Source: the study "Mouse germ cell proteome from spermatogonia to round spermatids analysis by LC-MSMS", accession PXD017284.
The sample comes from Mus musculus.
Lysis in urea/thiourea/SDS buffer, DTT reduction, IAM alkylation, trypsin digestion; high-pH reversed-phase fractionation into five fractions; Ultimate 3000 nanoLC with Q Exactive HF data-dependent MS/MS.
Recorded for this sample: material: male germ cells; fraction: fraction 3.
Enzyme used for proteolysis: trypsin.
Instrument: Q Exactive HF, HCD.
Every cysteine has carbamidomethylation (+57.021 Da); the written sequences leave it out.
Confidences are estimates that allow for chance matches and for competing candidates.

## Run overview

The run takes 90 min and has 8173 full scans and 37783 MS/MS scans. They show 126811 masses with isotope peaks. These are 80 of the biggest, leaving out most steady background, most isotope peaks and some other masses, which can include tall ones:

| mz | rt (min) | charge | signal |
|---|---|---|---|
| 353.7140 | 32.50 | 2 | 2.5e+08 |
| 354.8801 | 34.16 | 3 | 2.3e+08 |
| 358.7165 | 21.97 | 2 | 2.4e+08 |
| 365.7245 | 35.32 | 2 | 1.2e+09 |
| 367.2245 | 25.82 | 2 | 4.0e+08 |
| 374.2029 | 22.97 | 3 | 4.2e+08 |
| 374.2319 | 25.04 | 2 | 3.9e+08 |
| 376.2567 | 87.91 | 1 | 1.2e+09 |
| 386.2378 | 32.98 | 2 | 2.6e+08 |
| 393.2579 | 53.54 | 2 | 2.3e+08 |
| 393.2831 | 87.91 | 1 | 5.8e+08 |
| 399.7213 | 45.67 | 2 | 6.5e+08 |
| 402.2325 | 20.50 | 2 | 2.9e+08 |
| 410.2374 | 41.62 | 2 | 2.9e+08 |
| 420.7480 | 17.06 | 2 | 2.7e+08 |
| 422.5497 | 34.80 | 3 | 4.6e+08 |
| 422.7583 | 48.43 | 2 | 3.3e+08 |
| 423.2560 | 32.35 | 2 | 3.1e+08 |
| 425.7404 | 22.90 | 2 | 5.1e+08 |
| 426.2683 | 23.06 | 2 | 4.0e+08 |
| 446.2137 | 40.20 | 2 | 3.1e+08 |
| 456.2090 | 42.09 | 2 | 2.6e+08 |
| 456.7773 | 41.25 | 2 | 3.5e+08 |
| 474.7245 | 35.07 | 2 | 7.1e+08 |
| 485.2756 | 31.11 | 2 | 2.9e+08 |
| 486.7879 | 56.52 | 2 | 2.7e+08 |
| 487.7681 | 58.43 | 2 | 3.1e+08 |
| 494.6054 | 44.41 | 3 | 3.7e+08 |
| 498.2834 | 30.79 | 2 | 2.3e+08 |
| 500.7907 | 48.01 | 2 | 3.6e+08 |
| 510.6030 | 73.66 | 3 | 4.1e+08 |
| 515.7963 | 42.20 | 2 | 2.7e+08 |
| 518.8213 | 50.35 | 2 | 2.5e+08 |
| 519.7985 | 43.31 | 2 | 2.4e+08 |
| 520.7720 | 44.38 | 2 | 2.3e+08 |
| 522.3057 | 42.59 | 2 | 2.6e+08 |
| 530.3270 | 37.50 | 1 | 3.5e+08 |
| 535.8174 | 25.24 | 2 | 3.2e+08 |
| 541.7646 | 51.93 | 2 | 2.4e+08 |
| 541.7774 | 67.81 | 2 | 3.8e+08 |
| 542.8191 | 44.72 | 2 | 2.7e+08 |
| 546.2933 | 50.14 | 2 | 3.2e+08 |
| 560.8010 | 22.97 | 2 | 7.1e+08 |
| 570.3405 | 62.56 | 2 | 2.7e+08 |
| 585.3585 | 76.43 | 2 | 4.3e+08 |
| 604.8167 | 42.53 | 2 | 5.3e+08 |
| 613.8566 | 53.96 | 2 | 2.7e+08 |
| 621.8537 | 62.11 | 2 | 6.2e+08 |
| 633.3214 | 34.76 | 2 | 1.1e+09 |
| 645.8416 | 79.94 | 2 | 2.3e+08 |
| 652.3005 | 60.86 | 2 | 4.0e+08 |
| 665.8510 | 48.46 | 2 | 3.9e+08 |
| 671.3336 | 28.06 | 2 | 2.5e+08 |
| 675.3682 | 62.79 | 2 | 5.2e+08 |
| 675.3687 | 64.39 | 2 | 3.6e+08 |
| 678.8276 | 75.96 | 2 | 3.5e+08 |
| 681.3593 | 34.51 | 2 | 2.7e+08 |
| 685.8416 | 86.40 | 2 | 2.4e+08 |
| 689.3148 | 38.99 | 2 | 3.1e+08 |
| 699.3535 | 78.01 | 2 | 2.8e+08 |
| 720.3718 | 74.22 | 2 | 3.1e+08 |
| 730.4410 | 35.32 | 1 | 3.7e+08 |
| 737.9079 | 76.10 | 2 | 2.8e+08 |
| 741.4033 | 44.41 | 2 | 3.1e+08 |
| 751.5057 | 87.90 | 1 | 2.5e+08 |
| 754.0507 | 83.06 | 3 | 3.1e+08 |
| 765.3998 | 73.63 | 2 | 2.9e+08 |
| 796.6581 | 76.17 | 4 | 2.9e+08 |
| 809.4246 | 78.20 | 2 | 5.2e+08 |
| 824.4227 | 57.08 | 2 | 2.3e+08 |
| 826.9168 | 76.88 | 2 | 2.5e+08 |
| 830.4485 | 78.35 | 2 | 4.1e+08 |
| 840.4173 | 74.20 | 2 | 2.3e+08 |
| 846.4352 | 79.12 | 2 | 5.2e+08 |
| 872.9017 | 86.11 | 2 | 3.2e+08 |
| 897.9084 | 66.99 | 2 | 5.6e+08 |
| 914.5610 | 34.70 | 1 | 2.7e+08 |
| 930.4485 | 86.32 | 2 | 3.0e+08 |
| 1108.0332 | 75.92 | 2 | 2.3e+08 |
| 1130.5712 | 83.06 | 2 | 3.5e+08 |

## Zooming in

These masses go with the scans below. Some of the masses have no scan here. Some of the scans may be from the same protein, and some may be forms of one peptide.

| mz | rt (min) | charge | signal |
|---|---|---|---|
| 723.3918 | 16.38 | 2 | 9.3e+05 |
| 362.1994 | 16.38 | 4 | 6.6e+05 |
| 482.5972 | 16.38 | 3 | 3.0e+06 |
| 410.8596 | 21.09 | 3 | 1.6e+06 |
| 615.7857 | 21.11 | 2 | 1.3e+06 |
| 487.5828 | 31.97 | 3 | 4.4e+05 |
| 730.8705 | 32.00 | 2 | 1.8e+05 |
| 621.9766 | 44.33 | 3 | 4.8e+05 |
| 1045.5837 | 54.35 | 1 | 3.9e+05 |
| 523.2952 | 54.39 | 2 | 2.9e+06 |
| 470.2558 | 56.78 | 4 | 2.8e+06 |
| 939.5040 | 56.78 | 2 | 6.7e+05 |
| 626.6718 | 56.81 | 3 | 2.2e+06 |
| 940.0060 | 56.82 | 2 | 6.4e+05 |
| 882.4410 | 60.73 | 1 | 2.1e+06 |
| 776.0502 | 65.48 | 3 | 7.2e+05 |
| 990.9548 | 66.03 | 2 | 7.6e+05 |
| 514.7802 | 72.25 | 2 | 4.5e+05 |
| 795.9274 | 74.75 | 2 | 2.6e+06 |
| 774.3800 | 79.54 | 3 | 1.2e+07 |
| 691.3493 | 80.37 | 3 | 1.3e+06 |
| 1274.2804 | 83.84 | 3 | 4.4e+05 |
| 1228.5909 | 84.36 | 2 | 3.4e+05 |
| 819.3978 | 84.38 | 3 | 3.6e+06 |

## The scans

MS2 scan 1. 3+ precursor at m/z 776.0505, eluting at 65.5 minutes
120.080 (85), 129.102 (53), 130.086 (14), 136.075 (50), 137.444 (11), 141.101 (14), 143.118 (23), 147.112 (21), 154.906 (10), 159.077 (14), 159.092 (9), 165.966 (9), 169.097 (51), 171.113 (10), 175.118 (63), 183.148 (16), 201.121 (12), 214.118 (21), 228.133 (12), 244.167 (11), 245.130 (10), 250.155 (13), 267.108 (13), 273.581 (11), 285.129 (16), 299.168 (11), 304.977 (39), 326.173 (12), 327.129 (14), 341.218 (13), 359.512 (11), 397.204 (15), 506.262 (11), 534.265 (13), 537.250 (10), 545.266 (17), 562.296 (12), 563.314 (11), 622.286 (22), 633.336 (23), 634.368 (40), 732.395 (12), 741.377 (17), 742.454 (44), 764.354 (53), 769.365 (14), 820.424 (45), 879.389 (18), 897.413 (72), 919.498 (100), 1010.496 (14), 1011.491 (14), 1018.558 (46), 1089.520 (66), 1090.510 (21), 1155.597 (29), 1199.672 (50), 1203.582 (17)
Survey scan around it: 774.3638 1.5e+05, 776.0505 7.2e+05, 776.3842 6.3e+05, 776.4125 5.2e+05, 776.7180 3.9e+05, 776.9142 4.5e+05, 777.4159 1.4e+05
Putative peptide: HQDLQFAGILNPLDSPHHMR - probable, 90%
Marked peaks: 120.080 (immonium F), 897.413 (b8), 1089.520 (y9), 175.118 (y1), 764.354 (y6), 622.286 (b5), 879.389 (y7), 545.266 (y9²⁺), 1203.582 (y10), 769.365 (b6), 1011.491 (b9+i), 1010.496 (b9), 341.218 (int ILN), 562.296 (b10²⁺)

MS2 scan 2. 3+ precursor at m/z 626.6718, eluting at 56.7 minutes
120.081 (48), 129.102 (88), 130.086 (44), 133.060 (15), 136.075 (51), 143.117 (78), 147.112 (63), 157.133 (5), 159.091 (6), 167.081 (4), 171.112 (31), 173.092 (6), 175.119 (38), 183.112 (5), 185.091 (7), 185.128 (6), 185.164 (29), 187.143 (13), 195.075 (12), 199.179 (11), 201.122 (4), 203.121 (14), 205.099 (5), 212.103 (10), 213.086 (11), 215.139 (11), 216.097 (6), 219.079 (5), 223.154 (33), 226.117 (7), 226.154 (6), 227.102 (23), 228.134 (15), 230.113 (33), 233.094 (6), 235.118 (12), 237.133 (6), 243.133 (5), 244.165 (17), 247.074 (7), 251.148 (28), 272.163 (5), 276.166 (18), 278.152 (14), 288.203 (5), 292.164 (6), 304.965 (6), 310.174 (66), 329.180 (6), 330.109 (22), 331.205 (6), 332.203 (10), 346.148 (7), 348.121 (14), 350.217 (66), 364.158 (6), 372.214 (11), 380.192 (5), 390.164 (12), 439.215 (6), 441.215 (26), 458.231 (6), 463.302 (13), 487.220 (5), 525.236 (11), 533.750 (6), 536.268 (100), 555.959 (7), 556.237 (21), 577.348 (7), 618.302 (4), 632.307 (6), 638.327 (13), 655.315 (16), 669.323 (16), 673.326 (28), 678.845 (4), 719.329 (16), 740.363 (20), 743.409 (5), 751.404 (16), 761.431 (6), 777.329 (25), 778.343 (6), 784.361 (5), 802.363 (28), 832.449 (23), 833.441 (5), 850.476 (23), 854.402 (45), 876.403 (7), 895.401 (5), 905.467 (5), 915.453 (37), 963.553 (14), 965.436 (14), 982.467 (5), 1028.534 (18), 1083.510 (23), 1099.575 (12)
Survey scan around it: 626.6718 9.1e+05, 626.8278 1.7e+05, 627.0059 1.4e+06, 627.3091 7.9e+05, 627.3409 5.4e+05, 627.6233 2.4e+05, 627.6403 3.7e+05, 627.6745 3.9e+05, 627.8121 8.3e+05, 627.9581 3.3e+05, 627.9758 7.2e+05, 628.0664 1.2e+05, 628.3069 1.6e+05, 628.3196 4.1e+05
Putative peptide: LVHINTTALLEHPEYK - confident, 99%
Marked peaks: 536.268 (y4), 129.102 (y1-H2O), 350.217 (b3), 310.174 (y2), 147.112 (y1), 136.075 (immonium Y), 130.086 (y1-NH3), 915.453 (y7), 185.164 (a2), 673.326 (y5), 802.363 (y6), 850.476 (b8), 1028.534 (y8), 655.315 (y5-H2O), 963.553 (b9), 463.302 (b4), 1099.575 (y9), 390.164 (int PEY), 332.203 (b3-H2O), 577.348 (b5), 555.959 (y14³⁺), 346.148 (int EHP-H2O), 761.431 (b7-H2O), 329.180 (int INT), 364.158 (int EHP), 292.164 (y2-H2O), 439.215 (y3), 458.231 (y7²⁺), 833.441 (y14²⁺), 380.192 (int LEH), 784.361 (y6-H2O)
Probably co-isolated: GITQNALDYMK/2 at m/z 627.31, with 171.112 (b2), 278.152 (y2), 441.215 (y3), 556.237 (y4), 669.323 (y5), 740.363 (y6), 854.402 (y7), 982.467 (y8), 1083.510 (y9)

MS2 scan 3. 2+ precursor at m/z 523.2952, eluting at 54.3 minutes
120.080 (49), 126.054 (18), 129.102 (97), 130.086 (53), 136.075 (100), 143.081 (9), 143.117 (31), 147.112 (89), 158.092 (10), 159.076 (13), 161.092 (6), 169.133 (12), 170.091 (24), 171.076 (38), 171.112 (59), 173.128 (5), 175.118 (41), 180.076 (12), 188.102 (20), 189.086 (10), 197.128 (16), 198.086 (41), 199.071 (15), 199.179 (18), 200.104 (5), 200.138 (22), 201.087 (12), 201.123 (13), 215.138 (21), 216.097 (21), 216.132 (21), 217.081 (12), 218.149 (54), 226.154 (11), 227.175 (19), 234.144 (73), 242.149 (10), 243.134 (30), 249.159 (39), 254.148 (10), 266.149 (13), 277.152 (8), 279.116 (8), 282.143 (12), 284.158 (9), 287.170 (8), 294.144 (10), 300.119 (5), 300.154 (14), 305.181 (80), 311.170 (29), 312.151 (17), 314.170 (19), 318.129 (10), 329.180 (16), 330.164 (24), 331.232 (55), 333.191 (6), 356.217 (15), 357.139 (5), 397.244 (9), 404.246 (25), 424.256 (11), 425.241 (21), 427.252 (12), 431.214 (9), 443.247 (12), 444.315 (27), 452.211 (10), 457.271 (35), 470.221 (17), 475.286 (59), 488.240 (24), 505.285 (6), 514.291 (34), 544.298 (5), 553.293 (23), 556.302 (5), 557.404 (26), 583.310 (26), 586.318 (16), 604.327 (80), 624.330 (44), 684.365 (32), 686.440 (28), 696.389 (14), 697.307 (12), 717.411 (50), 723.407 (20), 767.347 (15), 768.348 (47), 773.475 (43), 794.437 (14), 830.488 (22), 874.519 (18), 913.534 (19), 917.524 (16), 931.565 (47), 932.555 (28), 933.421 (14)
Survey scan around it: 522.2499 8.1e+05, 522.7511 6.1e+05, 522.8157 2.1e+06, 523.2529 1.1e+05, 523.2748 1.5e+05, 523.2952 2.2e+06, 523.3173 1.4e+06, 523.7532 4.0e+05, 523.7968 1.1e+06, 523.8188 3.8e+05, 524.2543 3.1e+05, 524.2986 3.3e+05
Putative peptide: QSLLEAVASK - confident, 99%
Marked peaks: 129.102 (y1-H2O), 147.112 (y1), 305.181 (y3), 604.327 (y6), 234.144 (y2), 475.286 (y5), 130.086 (y1-NH3), 717.411 (y7), 624.330 (b6-H2O), 198.086 (b2-H2O), 457.271 (y5-H2O), 514.291 (precursor-H2O²⁺), 311.170 (b3-H2O), 404.246 (y4), 553.293 (b5-H2O), 830.488 (y8), 216.097 (b2), 216.132 (y2-H2O), 425.241 (b4-NH3), 188.102 (a2), 723.407 (b7-H2O), 314.170 (int LEA), 312.151 (b3-NH3), 329.180 (b3), 586.318 (y6-H2O), 917.524 (y9), 199.071 (b2-NH3), 356.217 (int LLE), 794.437 (b8-H2O), 300.154 (int EAV), 427.252 (int LLEA), 282.143 (int EAV-H2O), 443.247 (int SLLE), 424.256 (b4-H2O), 242.149 (int AVA), 287.170 (y3-H2O)
Probably co-isolated: LGTSELLLAK/2 at m/z 522.82, with 171.112 (b2), 218.149 (y2), 331.232 (y3), 444.315 (y4), 557.404 (y5), 686.440 (y6), 773.475 (y7), 874.519 (y8)

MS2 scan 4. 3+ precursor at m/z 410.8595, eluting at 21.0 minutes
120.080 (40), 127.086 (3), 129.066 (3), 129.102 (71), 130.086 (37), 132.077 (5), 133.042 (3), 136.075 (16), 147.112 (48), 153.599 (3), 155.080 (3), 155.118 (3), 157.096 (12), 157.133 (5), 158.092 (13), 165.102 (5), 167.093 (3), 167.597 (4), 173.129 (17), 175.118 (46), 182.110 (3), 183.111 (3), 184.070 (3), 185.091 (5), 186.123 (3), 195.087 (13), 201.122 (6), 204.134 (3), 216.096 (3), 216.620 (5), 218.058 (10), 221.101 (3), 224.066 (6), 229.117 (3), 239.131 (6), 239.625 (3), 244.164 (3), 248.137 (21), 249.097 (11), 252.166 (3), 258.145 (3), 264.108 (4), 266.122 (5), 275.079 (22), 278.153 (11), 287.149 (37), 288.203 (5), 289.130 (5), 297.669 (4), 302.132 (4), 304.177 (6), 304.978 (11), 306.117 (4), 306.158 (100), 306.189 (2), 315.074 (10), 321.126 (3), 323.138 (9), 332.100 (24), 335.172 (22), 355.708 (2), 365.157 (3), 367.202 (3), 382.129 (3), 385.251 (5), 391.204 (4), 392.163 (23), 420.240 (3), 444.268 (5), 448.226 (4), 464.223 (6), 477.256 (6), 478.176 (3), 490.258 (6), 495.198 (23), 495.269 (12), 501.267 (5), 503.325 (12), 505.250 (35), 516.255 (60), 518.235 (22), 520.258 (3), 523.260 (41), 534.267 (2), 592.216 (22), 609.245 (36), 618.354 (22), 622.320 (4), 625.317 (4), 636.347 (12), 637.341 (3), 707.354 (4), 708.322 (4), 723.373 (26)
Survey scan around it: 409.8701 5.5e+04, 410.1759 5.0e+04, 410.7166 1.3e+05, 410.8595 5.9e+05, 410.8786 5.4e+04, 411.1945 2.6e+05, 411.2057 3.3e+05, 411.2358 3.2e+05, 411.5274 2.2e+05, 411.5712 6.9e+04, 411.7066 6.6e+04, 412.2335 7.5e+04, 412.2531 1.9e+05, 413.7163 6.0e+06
Putative peptide: AGHGSLVNCGMK - confident, 99%
Marked peaks: 129.102 (y1-H2O), 147.112 (y1), 523.260 (b6), 130.086 (y1-NH3), 609.245 (y5), 505.250 (b6-H2O), 332.100 (int NCG), 495.198 (y4), 392.163 (b5-H2O), 592.216 (y5-NH3), 335.172 (y3), 495.269 (a6), 278.153 (y2), 323.138 (b4), 266.122 (b3), 708.322 (y6), 622.320 (b7), 133.042 (immonium C(cam)), 129.066 (b2), 258.145 (int GSL), 478.176 (y4-NH3)

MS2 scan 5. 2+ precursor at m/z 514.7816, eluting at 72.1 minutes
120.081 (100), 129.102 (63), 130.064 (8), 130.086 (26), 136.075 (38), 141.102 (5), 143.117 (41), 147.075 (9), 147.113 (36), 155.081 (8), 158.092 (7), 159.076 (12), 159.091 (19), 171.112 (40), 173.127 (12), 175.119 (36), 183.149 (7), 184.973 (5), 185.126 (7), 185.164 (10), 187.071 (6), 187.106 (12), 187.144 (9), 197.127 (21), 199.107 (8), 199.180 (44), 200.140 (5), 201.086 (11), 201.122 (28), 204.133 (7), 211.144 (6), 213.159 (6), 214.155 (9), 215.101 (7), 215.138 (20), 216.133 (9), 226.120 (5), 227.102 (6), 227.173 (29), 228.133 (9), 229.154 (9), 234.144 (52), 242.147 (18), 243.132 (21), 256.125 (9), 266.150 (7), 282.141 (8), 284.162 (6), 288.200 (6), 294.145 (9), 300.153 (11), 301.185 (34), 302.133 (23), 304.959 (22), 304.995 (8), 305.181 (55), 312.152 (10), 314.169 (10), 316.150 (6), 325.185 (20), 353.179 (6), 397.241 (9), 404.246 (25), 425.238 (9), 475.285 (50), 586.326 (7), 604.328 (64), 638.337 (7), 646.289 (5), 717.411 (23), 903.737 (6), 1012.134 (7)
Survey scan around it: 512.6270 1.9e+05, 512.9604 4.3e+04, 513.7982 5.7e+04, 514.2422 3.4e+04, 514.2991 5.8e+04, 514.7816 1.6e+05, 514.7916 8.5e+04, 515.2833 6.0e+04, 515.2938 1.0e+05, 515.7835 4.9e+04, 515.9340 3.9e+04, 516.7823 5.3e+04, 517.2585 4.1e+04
Against scan 3, the neutral mass is about 17.03 Da lighter. Recurring here: that scan's y1, y2, y3, y4, y5, y6 and y7. Moved by the same mass: that scan's b3 to 312.152.
Putative peptide: (-17.03)-QSLLEAVASK - confident, 99%
Marked peaks: 604.328 (y6), 129.102 (y1-H2O), 305.181 (y3), 234.144 (y2), 475.285 (y5), 147.113 (y1), 130.086 (y1-NH3), 404.246 (y4), 717.411 (y7), 242.147 (int AVA), 300.153 (int EAV), 314.169 (int LEA), 312.152 (b3), 425.238 (b4), 294.145 (b3-H2O), 216.133 (y2-H2O), 397.241 (a4), 284.162 (a3)

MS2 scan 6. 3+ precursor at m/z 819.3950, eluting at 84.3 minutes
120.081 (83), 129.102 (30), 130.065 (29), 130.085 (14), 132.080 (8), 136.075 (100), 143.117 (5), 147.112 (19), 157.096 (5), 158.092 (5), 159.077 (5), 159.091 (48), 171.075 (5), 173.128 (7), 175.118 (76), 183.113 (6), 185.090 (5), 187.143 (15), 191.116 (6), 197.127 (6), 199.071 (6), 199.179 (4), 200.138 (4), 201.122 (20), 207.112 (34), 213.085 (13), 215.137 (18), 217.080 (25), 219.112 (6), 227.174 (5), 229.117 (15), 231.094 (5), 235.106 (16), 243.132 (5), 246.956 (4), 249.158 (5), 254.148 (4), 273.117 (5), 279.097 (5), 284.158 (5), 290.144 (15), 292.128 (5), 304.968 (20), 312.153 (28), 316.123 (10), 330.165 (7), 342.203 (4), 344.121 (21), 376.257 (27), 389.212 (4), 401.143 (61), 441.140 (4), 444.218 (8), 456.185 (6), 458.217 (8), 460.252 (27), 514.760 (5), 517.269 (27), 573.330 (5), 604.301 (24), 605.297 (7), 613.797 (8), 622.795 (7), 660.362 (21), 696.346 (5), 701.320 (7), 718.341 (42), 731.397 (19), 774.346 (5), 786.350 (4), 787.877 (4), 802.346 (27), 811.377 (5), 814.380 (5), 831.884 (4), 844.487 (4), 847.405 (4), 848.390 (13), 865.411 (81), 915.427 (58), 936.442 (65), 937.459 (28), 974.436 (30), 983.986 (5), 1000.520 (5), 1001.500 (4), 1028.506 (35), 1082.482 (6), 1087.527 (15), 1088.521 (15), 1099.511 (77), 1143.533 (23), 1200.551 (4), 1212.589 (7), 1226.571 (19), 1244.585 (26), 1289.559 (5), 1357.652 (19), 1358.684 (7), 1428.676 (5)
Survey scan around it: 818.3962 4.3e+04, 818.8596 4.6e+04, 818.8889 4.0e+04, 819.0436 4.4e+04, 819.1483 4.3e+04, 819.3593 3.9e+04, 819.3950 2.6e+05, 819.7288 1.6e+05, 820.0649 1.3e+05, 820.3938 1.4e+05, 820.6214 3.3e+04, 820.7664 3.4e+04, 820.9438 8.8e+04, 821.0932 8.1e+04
Putative peptide: DTDRQWLIDTLYAFNSGAVDR - confident, 99%
Marked peaks: 136.075 (immonium Y), 120.081 (immonium F), 865.411 (y8), 1099.511 (y10), 175.118 (y1), 936.442 (y9), 915.427 (b7), 159.091 (immonium W), 718.341 (y7), 1028.506 (b8), 207.112 (int YA-CO), 312.153 (int IDT-H2O), 802.346 (b6), 460.252 (y4), 517.269 (y5), 1244.585 (b10), 217.080 (b2), 604.301 (y6), 1143.533 (b9), 201.122 (int ID-CO), 1226.571 (b10-H2O), 1357.652 (b11), 215.137 (int TL), 235.106 (int YA), 290.144 (y2), 187.143 (int TL-CO), 229.117 (int ID), 848.390 (y8-NH3), 458.217 (b7²⁺), 613.797 (b10-H2O²⁺), 622.795 (b10²⁺), 330.165 (int IDT), 1212.589 (y11), 701.320 (y7-NH3), 219.112 (int AF), 197.127 (int TL-H2O), 199.071 (b2-H2O), 191.116 (int AF-CO), 1082.482 (y10-NH3), 1428.676 (y13), 514.760 (b8²⁺), 273.117 (y2-NH3), 227.174 (int LI), 774.346 (a6), 1000.520 (a8), 158.092 (y1-NH3), 847.405 (y8-H2O), 199.179 (int LI-CO), 787.877 (b13-NH3²⁺), 389.212 (y3)

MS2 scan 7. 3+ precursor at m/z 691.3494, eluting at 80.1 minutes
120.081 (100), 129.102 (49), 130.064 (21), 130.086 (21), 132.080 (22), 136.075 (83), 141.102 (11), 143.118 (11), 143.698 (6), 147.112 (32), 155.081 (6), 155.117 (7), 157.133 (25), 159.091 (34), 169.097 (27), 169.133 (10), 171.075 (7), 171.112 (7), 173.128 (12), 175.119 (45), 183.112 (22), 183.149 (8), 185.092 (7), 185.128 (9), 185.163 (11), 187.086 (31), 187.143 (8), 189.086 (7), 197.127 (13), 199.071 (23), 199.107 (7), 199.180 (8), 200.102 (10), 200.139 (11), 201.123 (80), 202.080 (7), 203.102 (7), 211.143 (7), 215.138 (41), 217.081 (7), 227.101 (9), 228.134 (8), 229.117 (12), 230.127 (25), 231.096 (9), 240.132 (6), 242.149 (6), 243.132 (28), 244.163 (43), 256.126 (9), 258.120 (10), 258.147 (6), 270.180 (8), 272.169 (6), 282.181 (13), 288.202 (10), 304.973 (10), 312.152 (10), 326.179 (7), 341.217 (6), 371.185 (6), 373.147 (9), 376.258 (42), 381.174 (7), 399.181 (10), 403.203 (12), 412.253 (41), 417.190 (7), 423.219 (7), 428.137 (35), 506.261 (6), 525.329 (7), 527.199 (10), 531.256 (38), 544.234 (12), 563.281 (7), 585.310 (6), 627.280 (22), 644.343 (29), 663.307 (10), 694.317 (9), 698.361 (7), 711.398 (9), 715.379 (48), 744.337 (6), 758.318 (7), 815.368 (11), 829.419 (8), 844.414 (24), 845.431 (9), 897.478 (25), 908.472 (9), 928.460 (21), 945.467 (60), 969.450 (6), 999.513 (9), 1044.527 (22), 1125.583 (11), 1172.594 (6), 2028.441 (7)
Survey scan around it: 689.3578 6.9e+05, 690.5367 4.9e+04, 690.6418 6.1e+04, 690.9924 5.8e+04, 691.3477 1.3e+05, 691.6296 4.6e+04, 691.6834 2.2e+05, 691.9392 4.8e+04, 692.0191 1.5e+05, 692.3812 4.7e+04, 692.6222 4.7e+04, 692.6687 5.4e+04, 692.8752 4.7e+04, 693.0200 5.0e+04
Putative peptide: ESLSPAIMAQVTEAIQNNR - confident, 99%
Marked peaks: 945.467 (y8), 715.379 (y6), 175.119 (y1), 531.256 (y4), 644.343 (y5), 844.414 (y7), 199.071 (b2-H2O), 1044.527 (y9), 928.460 (y8-NH3), 282.181 (int PAI), 403.203 (y3), 312.152 (b3-H2O), 399.181 (b4-H2O), 256.126 (int SPA), 829.419 (b8), 698.361 (b7), 417.190 (b4), 189.086 (a2), 217.081 (b2), 1172.594 (y10)

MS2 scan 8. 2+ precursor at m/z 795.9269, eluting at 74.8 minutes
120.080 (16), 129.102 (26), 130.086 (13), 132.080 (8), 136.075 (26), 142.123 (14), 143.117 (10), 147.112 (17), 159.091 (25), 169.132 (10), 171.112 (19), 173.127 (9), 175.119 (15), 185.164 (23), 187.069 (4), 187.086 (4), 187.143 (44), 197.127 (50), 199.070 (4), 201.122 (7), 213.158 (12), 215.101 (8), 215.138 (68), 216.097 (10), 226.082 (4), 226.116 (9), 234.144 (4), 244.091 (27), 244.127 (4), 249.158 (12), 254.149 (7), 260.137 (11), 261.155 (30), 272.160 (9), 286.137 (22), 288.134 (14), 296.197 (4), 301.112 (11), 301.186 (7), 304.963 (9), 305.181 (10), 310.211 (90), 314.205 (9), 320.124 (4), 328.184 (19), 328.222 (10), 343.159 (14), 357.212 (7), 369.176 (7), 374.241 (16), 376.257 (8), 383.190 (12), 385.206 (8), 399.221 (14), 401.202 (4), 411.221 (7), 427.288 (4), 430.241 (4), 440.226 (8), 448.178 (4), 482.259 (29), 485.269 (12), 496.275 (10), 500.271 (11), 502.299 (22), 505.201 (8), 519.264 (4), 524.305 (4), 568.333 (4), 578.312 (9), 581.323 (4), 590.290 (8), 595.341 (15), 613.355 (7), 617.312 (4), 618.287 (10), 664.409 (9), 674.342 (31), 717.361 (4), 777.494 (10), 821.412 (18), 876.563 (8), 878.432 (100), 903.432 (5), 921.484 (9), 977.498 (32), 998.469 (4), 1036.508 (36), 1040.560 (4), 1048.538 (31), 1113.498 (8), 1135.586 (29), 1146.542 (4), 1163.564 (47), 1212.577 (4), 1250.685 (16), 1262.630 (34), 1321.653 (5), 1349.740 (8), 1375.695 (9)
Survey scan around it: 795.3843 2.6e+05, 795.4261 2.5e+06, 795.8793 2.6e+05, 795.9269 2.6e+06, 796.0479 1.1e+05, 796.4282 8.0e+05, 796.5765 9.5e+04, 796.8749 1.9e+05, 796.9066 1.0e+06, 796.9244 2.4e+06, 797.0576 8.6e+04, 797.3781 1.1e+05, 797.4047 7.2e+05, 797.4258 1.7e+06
Putative peptide: none found
A peptide near this m/z would explain some peaks: NEVDMQVLHLLGPK/2 at m/z 796.92, with 147.112 (y1), 244.091 (b2), 301.186 (y3), 343.159 (b3), 777.494 (y7), 876.563 (y8), 1250.685 (y11)

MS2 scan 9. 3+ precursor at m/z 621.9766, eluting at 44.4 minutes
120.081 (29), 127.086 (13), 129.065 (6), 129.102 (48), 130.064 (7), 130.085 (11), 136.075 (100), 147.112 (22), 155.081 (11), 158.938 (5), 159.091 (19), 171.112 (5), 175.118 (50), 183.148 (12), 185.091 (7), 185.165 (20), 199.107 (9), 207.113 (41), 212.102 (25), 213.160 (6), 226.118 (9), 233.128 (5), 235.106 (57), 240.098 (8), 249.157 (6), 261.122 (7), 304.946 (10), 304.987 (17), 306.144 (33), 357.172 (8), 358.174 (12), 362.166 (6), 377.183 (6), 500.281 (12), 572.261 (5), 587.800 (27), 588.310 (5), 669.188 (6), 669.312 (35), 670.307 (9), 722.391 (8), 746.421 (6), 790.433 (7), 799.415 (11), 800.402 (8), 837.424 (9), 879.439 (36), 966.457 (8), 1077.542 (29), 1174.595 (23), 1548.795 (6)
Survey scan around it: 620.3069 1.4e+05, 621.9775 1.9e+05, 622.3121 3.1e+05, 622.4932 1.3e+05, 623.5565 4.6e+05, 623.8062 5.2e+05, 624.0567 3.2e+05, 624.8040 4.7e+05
Putative peptide: YAAATGGPPPTPLPHMER isolated at M+1 - confident, 99%
Marked peaks: 136.075 (immonium Y), 235.106 (b2), 175.118 (y1), 207.113 (a2), 879.439 (y7), 669.312 (y5), 306.144 (b3), 1077.542 (y9), 587.800 (y10²⁺), 212.102 (int GGP), 1174.595 (y10), 127.086 (int GP-CO), 155.081 (int GP), 199.107 (int PT), 966.457 (b11-H2O), 377.183 (b4), 171.112 (int PT-CO), 572.261 (y4)

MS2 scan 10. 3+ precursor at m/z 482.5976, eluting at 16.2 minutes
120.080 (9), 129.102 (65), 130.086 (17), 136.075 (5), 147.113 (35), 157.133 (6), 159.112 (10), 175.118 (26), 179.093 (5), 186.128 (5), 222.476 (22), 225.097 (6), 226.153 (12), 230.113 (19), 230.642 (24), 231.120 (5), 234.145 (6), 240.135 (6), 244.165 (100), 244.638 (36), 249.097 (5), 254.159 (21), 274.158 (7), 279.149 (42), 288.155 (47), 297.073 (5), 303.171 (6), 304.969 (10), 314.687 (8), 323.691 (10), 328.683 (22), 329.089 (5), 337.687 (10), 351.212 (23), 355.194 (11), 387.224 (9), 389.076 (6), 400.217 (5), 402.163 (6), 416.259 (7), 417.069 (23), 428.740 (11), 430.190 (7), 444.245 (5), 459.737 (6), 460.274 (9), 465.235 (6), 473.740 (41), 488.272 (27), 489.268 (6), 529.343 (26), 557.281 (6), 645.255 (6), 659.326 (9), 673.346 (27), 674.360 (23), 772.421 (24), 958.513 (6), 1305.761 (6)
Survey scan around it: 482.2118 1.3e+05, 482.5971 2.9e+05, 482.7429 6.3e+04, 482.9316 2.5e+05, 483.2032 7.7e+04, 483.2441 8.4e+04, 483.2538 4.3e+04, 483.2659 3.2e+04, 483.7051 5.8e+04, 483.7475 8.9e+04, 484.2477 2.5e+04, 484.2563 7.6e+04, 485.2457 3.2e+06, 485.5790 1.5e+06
Putative peptide: RPPHSVVTQAEPK - confident, 99%
Marked peaks: 244.165 (y2), 129.102 (y1-H2O), 288.155 (b5²⁺), 279.149 (b5-H2O²⁺), 244.638 (b4²⁺), 147.113 (y1), 488.272 (b4), 673.346 (y6), 772.421 (y7), 351.212 (b3), 328.683 (b6-H2O²⁺), 254.159 (b2), 230.113 (int TQ), 130.086 (y1-NH3), 226.153 (y2-H2O), 355.194 (y3-H2O), 428.740 (b8-H2O²⁺), 337.687 (b6²⁺), 460.274 (a4), 387.224 (b7²⁺), 430.190 (int TQAE), 958.513 (y9), 225.097 (int HS), 444.245 (y4), 400.217 (int VTQA)

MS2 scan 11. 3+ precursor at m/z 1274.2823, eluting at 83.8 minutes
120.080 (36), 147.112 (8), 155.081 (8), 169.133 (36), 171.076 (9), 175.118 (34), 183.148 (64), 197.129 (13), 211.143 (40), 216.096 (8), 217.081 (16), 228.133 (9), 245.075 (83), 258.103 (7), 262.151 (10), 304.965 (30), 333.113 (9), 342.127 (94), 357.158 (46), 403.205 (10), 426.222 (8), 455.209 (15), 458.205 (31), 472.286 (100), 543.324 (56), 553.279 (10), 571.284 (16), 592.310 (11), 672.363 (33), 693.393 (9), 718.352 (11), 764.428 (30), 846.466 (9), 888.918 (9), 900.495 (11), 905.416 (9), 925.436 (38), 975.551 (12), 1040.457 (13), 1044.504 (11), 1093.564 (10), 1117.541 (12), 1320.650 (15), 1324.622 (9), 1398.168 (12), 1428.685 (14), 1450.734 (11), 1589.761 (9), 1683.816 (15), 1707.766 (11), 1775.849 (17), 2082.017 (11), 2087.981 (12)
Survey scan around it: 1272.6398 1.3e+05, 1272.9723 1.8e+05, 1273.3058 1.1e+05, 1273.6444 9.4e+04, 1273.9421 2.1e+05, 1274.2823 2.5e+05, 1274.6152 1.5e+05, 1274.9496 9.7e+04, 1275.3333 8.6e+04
Putative peptide: DEPLPVCTIFSQATATPSQPHLFLQDGFESQMVK isolated at M+2 - probable, 85% / something unlisted - unlikely, 15%
Marked peaks: 342.127 (b3), 245.075 (b2), 357.158 (int PVC), 925.436 (y8), 120.080 (immonium F), 458.205 (int PVCT), 1775.849 (y15), 217.081 (a2), 571.284 (int PVCTI), 455.209 (b4), 1428.685 (y12), 1040.457 (y9), 2087.981 (y18), 592.310 (y5), 718.352 (int PVCTIF), 1044.504 (y18²⁺), 147.112 (y1)

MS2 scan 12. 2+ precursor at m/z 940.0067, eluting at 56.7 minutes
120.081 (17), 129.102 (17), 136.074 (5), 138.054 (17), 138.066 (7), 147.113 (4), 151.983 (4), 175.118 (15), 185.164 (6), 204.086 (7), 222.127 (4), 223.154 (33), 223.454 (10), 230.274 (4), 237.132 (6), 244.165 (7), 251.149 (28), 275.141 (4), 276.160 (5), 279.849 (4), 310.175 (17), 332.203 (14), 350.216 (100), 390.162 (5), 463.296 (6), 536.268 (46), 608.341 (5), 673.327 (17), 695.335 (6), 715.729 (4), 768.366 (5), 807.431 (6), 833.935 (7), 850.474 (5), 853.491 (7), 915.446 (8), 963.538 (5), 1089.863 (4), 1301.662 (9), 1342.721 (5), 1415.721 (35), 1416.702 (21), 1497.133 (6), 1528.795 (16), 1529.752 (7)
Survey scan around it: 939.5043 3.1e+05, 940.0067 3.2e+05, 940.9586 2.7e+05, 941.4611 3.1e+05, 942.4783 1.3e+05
Putative peptide: LVHINTTALLEHPEYK isolated at M+1 - confident, 99%
Marked peaks: 350.216 (b3), 536.268 (y4), 1415.721 (y12), 223.154 (int HI-CO), 251.149 (int HI), 129.102 (y1-H2O), 310.175 (y2), 673.327 (y5), 1528.795 (y13), 332.203 (b3-H2O), 1301.662 (y11), 915.446 (y7), 463.296 (b4), 185.164 (a2), 237.132 (int VH), 390.162 (int PEY), 136.074 (immonium Y), 850.474 (b8), 1342.721 (b12), 147.113 (y1)

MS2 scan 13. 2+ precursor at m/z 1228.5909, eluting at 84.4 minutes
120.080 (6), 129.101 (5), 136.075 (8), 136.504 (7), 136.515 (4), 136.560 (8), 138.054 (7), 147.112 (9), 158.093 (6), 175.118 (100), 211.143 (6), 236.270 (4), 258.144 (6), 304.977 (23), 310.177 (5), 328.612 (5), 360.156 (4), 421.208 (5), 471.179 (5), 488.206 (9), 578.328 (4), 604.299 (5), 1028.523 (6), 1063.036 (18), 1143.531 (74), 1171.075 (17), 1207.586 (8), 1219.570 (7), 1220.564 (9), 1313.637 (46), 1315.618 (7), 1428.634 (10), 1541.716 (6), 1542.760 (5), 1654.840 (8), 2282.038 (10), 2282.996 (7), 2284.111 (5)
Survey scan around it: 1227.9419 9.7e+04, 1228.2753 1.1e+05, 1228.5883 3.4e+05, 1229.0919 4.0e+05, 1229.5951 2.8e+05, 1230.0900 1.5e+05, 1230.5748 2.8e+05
The same neutral mass as scan 6, in a different charge state and at about the same time. Shared peaks include scan 6's b9, y1 and y6.
Putative peptide: DTDRQWLIDTLYAFNSGAVDR - probable, 90%
Marked peaks: 175.118 (y1), 1143.531 (b9), 1313.637 (y12), 1063.036 (y18²⁺), 1171.075 (y20²⁺), 2282.038 (b20), 488.206 (b4), 1654.840 (y15), 136.075 (immonium Y), 1219.570 (precursor-H2O²⁺), 120.080 (immonium F), 158.093 (y1-NH3), 471.179 (b4-NH3), 604.299 (y6)

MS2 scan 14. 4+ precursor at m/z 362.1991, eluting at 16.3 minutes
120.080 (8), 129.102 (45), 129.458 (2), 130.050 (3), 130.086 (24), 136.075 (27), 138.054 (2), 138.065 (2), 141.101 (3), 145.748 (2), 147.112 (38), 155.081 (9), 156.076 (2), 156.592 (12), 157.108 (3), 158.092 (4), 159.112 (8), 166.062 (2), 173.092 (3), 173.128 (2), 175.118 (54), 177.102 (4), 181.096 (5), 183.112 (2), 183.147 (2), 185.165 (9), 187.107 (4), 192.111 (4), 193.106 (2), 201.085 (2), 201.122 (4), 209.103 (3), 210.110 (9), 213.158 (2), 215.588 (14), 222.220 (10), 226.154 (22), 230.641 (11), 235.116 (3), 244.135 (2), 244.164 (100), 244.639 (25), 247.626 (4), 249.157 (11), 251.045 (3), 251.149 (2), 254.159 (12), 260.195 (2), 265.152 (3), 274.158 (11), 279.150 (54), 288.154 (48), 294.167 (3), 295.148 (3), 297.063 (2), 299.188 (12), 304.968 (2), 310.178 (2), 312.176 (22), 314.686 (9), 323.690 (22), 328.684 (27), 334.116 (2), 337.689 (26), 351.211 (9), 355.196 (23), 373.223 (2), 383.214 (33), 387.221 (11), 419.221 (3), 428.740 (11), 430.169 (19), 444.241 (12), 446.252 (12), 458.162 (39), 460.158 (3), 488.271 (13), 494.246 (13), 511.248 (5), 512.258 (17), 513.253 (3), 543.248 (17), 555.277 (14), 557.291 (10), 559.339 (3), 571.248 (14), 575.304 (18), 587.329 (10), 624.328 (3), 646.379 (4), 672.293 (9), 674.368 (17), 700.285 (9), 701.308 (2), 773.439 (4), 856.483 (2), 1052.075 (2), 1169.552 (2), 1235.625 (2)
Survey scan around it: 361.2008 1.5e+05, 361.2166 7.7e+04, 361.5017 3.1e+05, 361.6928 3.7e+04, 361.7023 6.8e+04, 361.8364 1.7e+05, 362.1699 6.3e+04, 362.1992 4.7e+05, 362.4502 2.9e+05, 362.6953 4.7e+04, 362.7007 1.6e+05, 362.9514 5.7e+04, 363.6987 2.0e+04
Same neutral mass as scan 10, at another charge and at about the same time. The peaks in common include that scan's b4, b4²⁺, b5²⁺, b6²⁺, b7²⁺, y1, y2 and y4.
Putative peptide: RPPHSVVTQAEPK - confident, 99%
Marked peaks: 244.164 (y2), 279.150 (b5-H2O²⁺), 288.154 (b5²⁺), 129.102 (y1-H2O), 147.112 (y1), 328.684 (b6-H2O²⁺), 337.689 (b6²⁺), 244.639 (b4²⁺), 130.086 (y1-NH3), 355.196 (y3-H2O), 226.154 (y2-H2O), 575.304 (b5), 674.368 (b6), 555.277 (y5-NH3), 488.271 (b4), 254.159 (b2), 444.241 (y4), 428.740 (b8-H2O²⁺), 387.221 (b7²⁺), 557.291 (b5-H2O), 351.211 (b3), 201.122 (int VT), 646.379 (a6), 773.439 (b7), 187.107 (y3²⁺), 173.092 (int AE-CO), 235.116 (int PH), 173.128 (int VT-CO), 183.112 (int VT-H2O), 201.085 (int AE), 856.483 (b8-H2O)

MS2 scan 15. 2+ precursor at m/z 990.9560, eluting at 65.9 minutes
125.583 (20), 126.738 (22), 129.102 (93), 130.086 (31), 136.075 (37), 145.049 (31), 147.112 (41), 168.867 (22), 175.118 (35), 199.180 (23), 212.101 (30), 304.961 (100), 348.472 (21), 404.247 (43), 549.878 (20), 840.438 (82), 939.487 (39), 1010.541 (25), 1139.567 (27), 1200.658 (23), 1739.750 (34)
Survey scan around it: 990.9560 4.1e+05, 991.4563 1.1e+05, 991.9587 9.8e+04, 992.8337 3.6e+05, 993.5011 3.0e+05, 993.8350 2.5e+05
Putative peptide: no confident match

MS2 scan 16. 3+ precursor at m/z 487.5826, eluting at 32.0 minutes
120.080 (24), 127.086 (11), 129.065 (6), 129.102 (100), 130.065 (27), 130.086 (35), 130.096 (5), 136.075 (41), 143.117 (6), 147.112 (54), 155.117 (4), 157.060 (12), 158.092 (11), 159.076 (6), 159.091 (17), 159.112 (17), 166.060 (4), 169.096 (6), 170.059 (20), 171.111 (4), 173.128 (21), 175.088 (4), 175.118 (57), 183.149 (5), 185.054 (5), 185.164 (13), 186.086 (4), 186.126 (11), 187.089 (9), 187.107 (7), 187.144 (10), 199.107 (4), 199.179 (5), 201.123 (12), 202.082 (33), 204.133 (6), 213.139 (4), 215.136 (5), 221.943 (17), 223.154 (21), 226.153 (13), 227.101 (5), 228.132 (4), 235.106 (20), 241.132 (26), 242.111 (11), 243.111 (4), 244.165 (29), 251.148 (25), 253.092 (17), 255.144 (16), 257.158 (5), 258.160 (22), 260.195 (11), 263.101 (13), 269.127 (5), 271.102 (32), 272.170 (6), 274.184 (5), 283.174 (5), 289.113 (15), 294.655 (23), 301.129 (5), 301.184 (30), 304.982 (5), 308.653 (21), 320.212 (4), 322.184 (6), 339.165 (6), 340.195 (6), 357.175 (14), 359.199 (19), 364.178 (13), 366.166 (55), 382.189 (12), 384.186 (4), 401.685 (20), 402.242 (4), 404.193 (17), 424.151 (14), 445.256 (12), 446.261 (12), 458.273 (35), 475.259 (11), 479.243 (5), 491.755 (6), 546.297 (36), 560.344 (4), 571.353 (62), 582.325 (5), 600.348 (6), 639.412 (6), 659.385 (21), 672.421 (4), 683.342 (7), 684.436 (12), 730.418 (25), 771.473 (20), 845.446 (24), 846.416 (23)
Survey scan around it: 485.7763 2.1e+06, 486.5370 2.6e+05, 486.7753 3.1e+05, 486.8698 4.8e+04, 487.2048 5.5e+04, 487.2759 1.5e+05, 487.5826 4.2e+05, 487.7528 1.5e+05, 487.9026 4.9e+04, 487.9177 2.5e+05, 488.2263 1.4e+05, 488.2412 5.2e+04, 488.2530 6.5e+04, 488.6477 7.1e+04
Putative peptide: HLMPHDALANSVR - confident, 99%
Marked peaks: 175.118 (y1), 366.166 (b6²⁺), 546.297 (y5), 730.418 (y7), 251.148 (b2), 845.446 (y8), 308.653 (b5²⁺), 659.385 (y6), 223.154 (a2), 401.685 (b7²⁺), 364.178 (b3-H2O), 382.189 (b3), 158.092 (y1-NH3), 475.259 (y4), 491.755 (y9²⁺), 274.184 (y2), 479.243 (b4), 257.158 (y2-NH3)

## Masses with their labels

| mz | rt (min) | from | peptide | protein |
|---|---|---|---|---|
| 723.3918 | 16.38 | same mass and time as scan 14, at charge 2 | RPPHSVVTQAEPK | Ckap2 |
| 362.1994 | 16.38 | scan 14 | RPPHSVVTQAEPK | Ckap2 |
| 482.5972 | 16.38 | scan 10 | RPPHSVVTQAEPK | Ckap2 |
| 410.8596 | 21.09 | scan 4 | AGHGSLVNCGMK | Spout1 |
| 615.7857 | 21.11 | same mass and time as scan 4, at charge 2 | AGHGSLVNCGMK | Spout1 |
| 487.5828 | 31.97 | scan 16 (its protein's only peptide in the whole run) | HLMPHDALANSVR | Gli3 (rests on one peptide) |
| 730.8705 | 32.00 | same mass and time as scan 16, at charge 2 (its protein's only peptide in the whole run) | HLMPHDALANSVR | Gli3 (rests on one peptide) |
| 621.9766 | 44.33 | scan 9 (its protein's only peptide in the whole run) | YAAATGGPPPTPLPHMER isolated at M+1 | Gli3 (rests on one peptide) |
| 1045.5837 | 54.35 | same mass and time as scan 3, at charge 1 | QSLLEAVASK | Trappc12 |
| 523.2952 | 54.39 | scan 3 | QSLLEAVASK | Trappc12 |
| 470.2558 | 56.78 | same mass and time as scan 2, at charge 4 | LVHINTTALLEHPEYK | Tbrg4 |
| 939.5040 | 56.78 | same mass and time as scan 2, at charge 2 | LVHINTTALLEHPEYK | Tbrg4 |
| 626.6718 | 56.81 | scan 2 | LVHINTTALLEHPEYK | Tbrg4 |
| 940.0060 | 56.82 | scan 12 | LVHINTTALLEHPEYK isolated at M+1 | Tbrg4 |
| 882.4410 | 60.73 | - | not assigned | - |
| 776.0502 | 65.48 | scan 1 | HQDLQFAGILNPLDSPHHMR | Spout1 |
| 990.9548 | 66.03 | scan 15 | not assigned | - |
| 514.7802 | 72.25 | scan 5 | (-17.03)-QSLLEAVASK | Trappc12 |
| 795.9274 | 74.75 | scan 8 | not assigned | - |
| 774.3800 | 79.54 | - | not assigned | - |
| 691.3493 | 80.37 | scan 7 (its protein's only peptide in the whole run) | ESLSPAIMAQVTEAIQNNR | Sohlh2 (rests on one peptide) |
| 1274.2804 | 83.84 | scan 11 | DEPLPVCTIFSQATATPSQPHLFLQDGFESQMVK isolated at M+2 | Trappc12 |
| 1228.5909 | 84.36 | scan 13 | DTDRQWLIDTLYAFNSGAVDR | Psmd13 |
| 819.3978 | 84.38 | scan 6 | DTDRQWLIDTLYAFNSGAVDR | Psmd13 |

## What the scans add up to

- Scans 1 and 4: 2 peptides of 28S rRNA (uridine-N(3))-methyltransferase (Spout1, Q3UHX9). These scans cover residues 164-183 and 202-213 of its 385 residues.
- Scans 3, 5 and 11: 2 peptides of Trafficking protein particle complex subunit 12 (Trappc12, Q8K2L8). These scans cover residues 198-231 and 775-784 of its 797 residues.
- Scans 9 and 16: 2 peptides of Transcriptional activator GLI3 (Gli3, Q61602). These scans cover residues 933-950 and 991-1003 of its 1583 residues.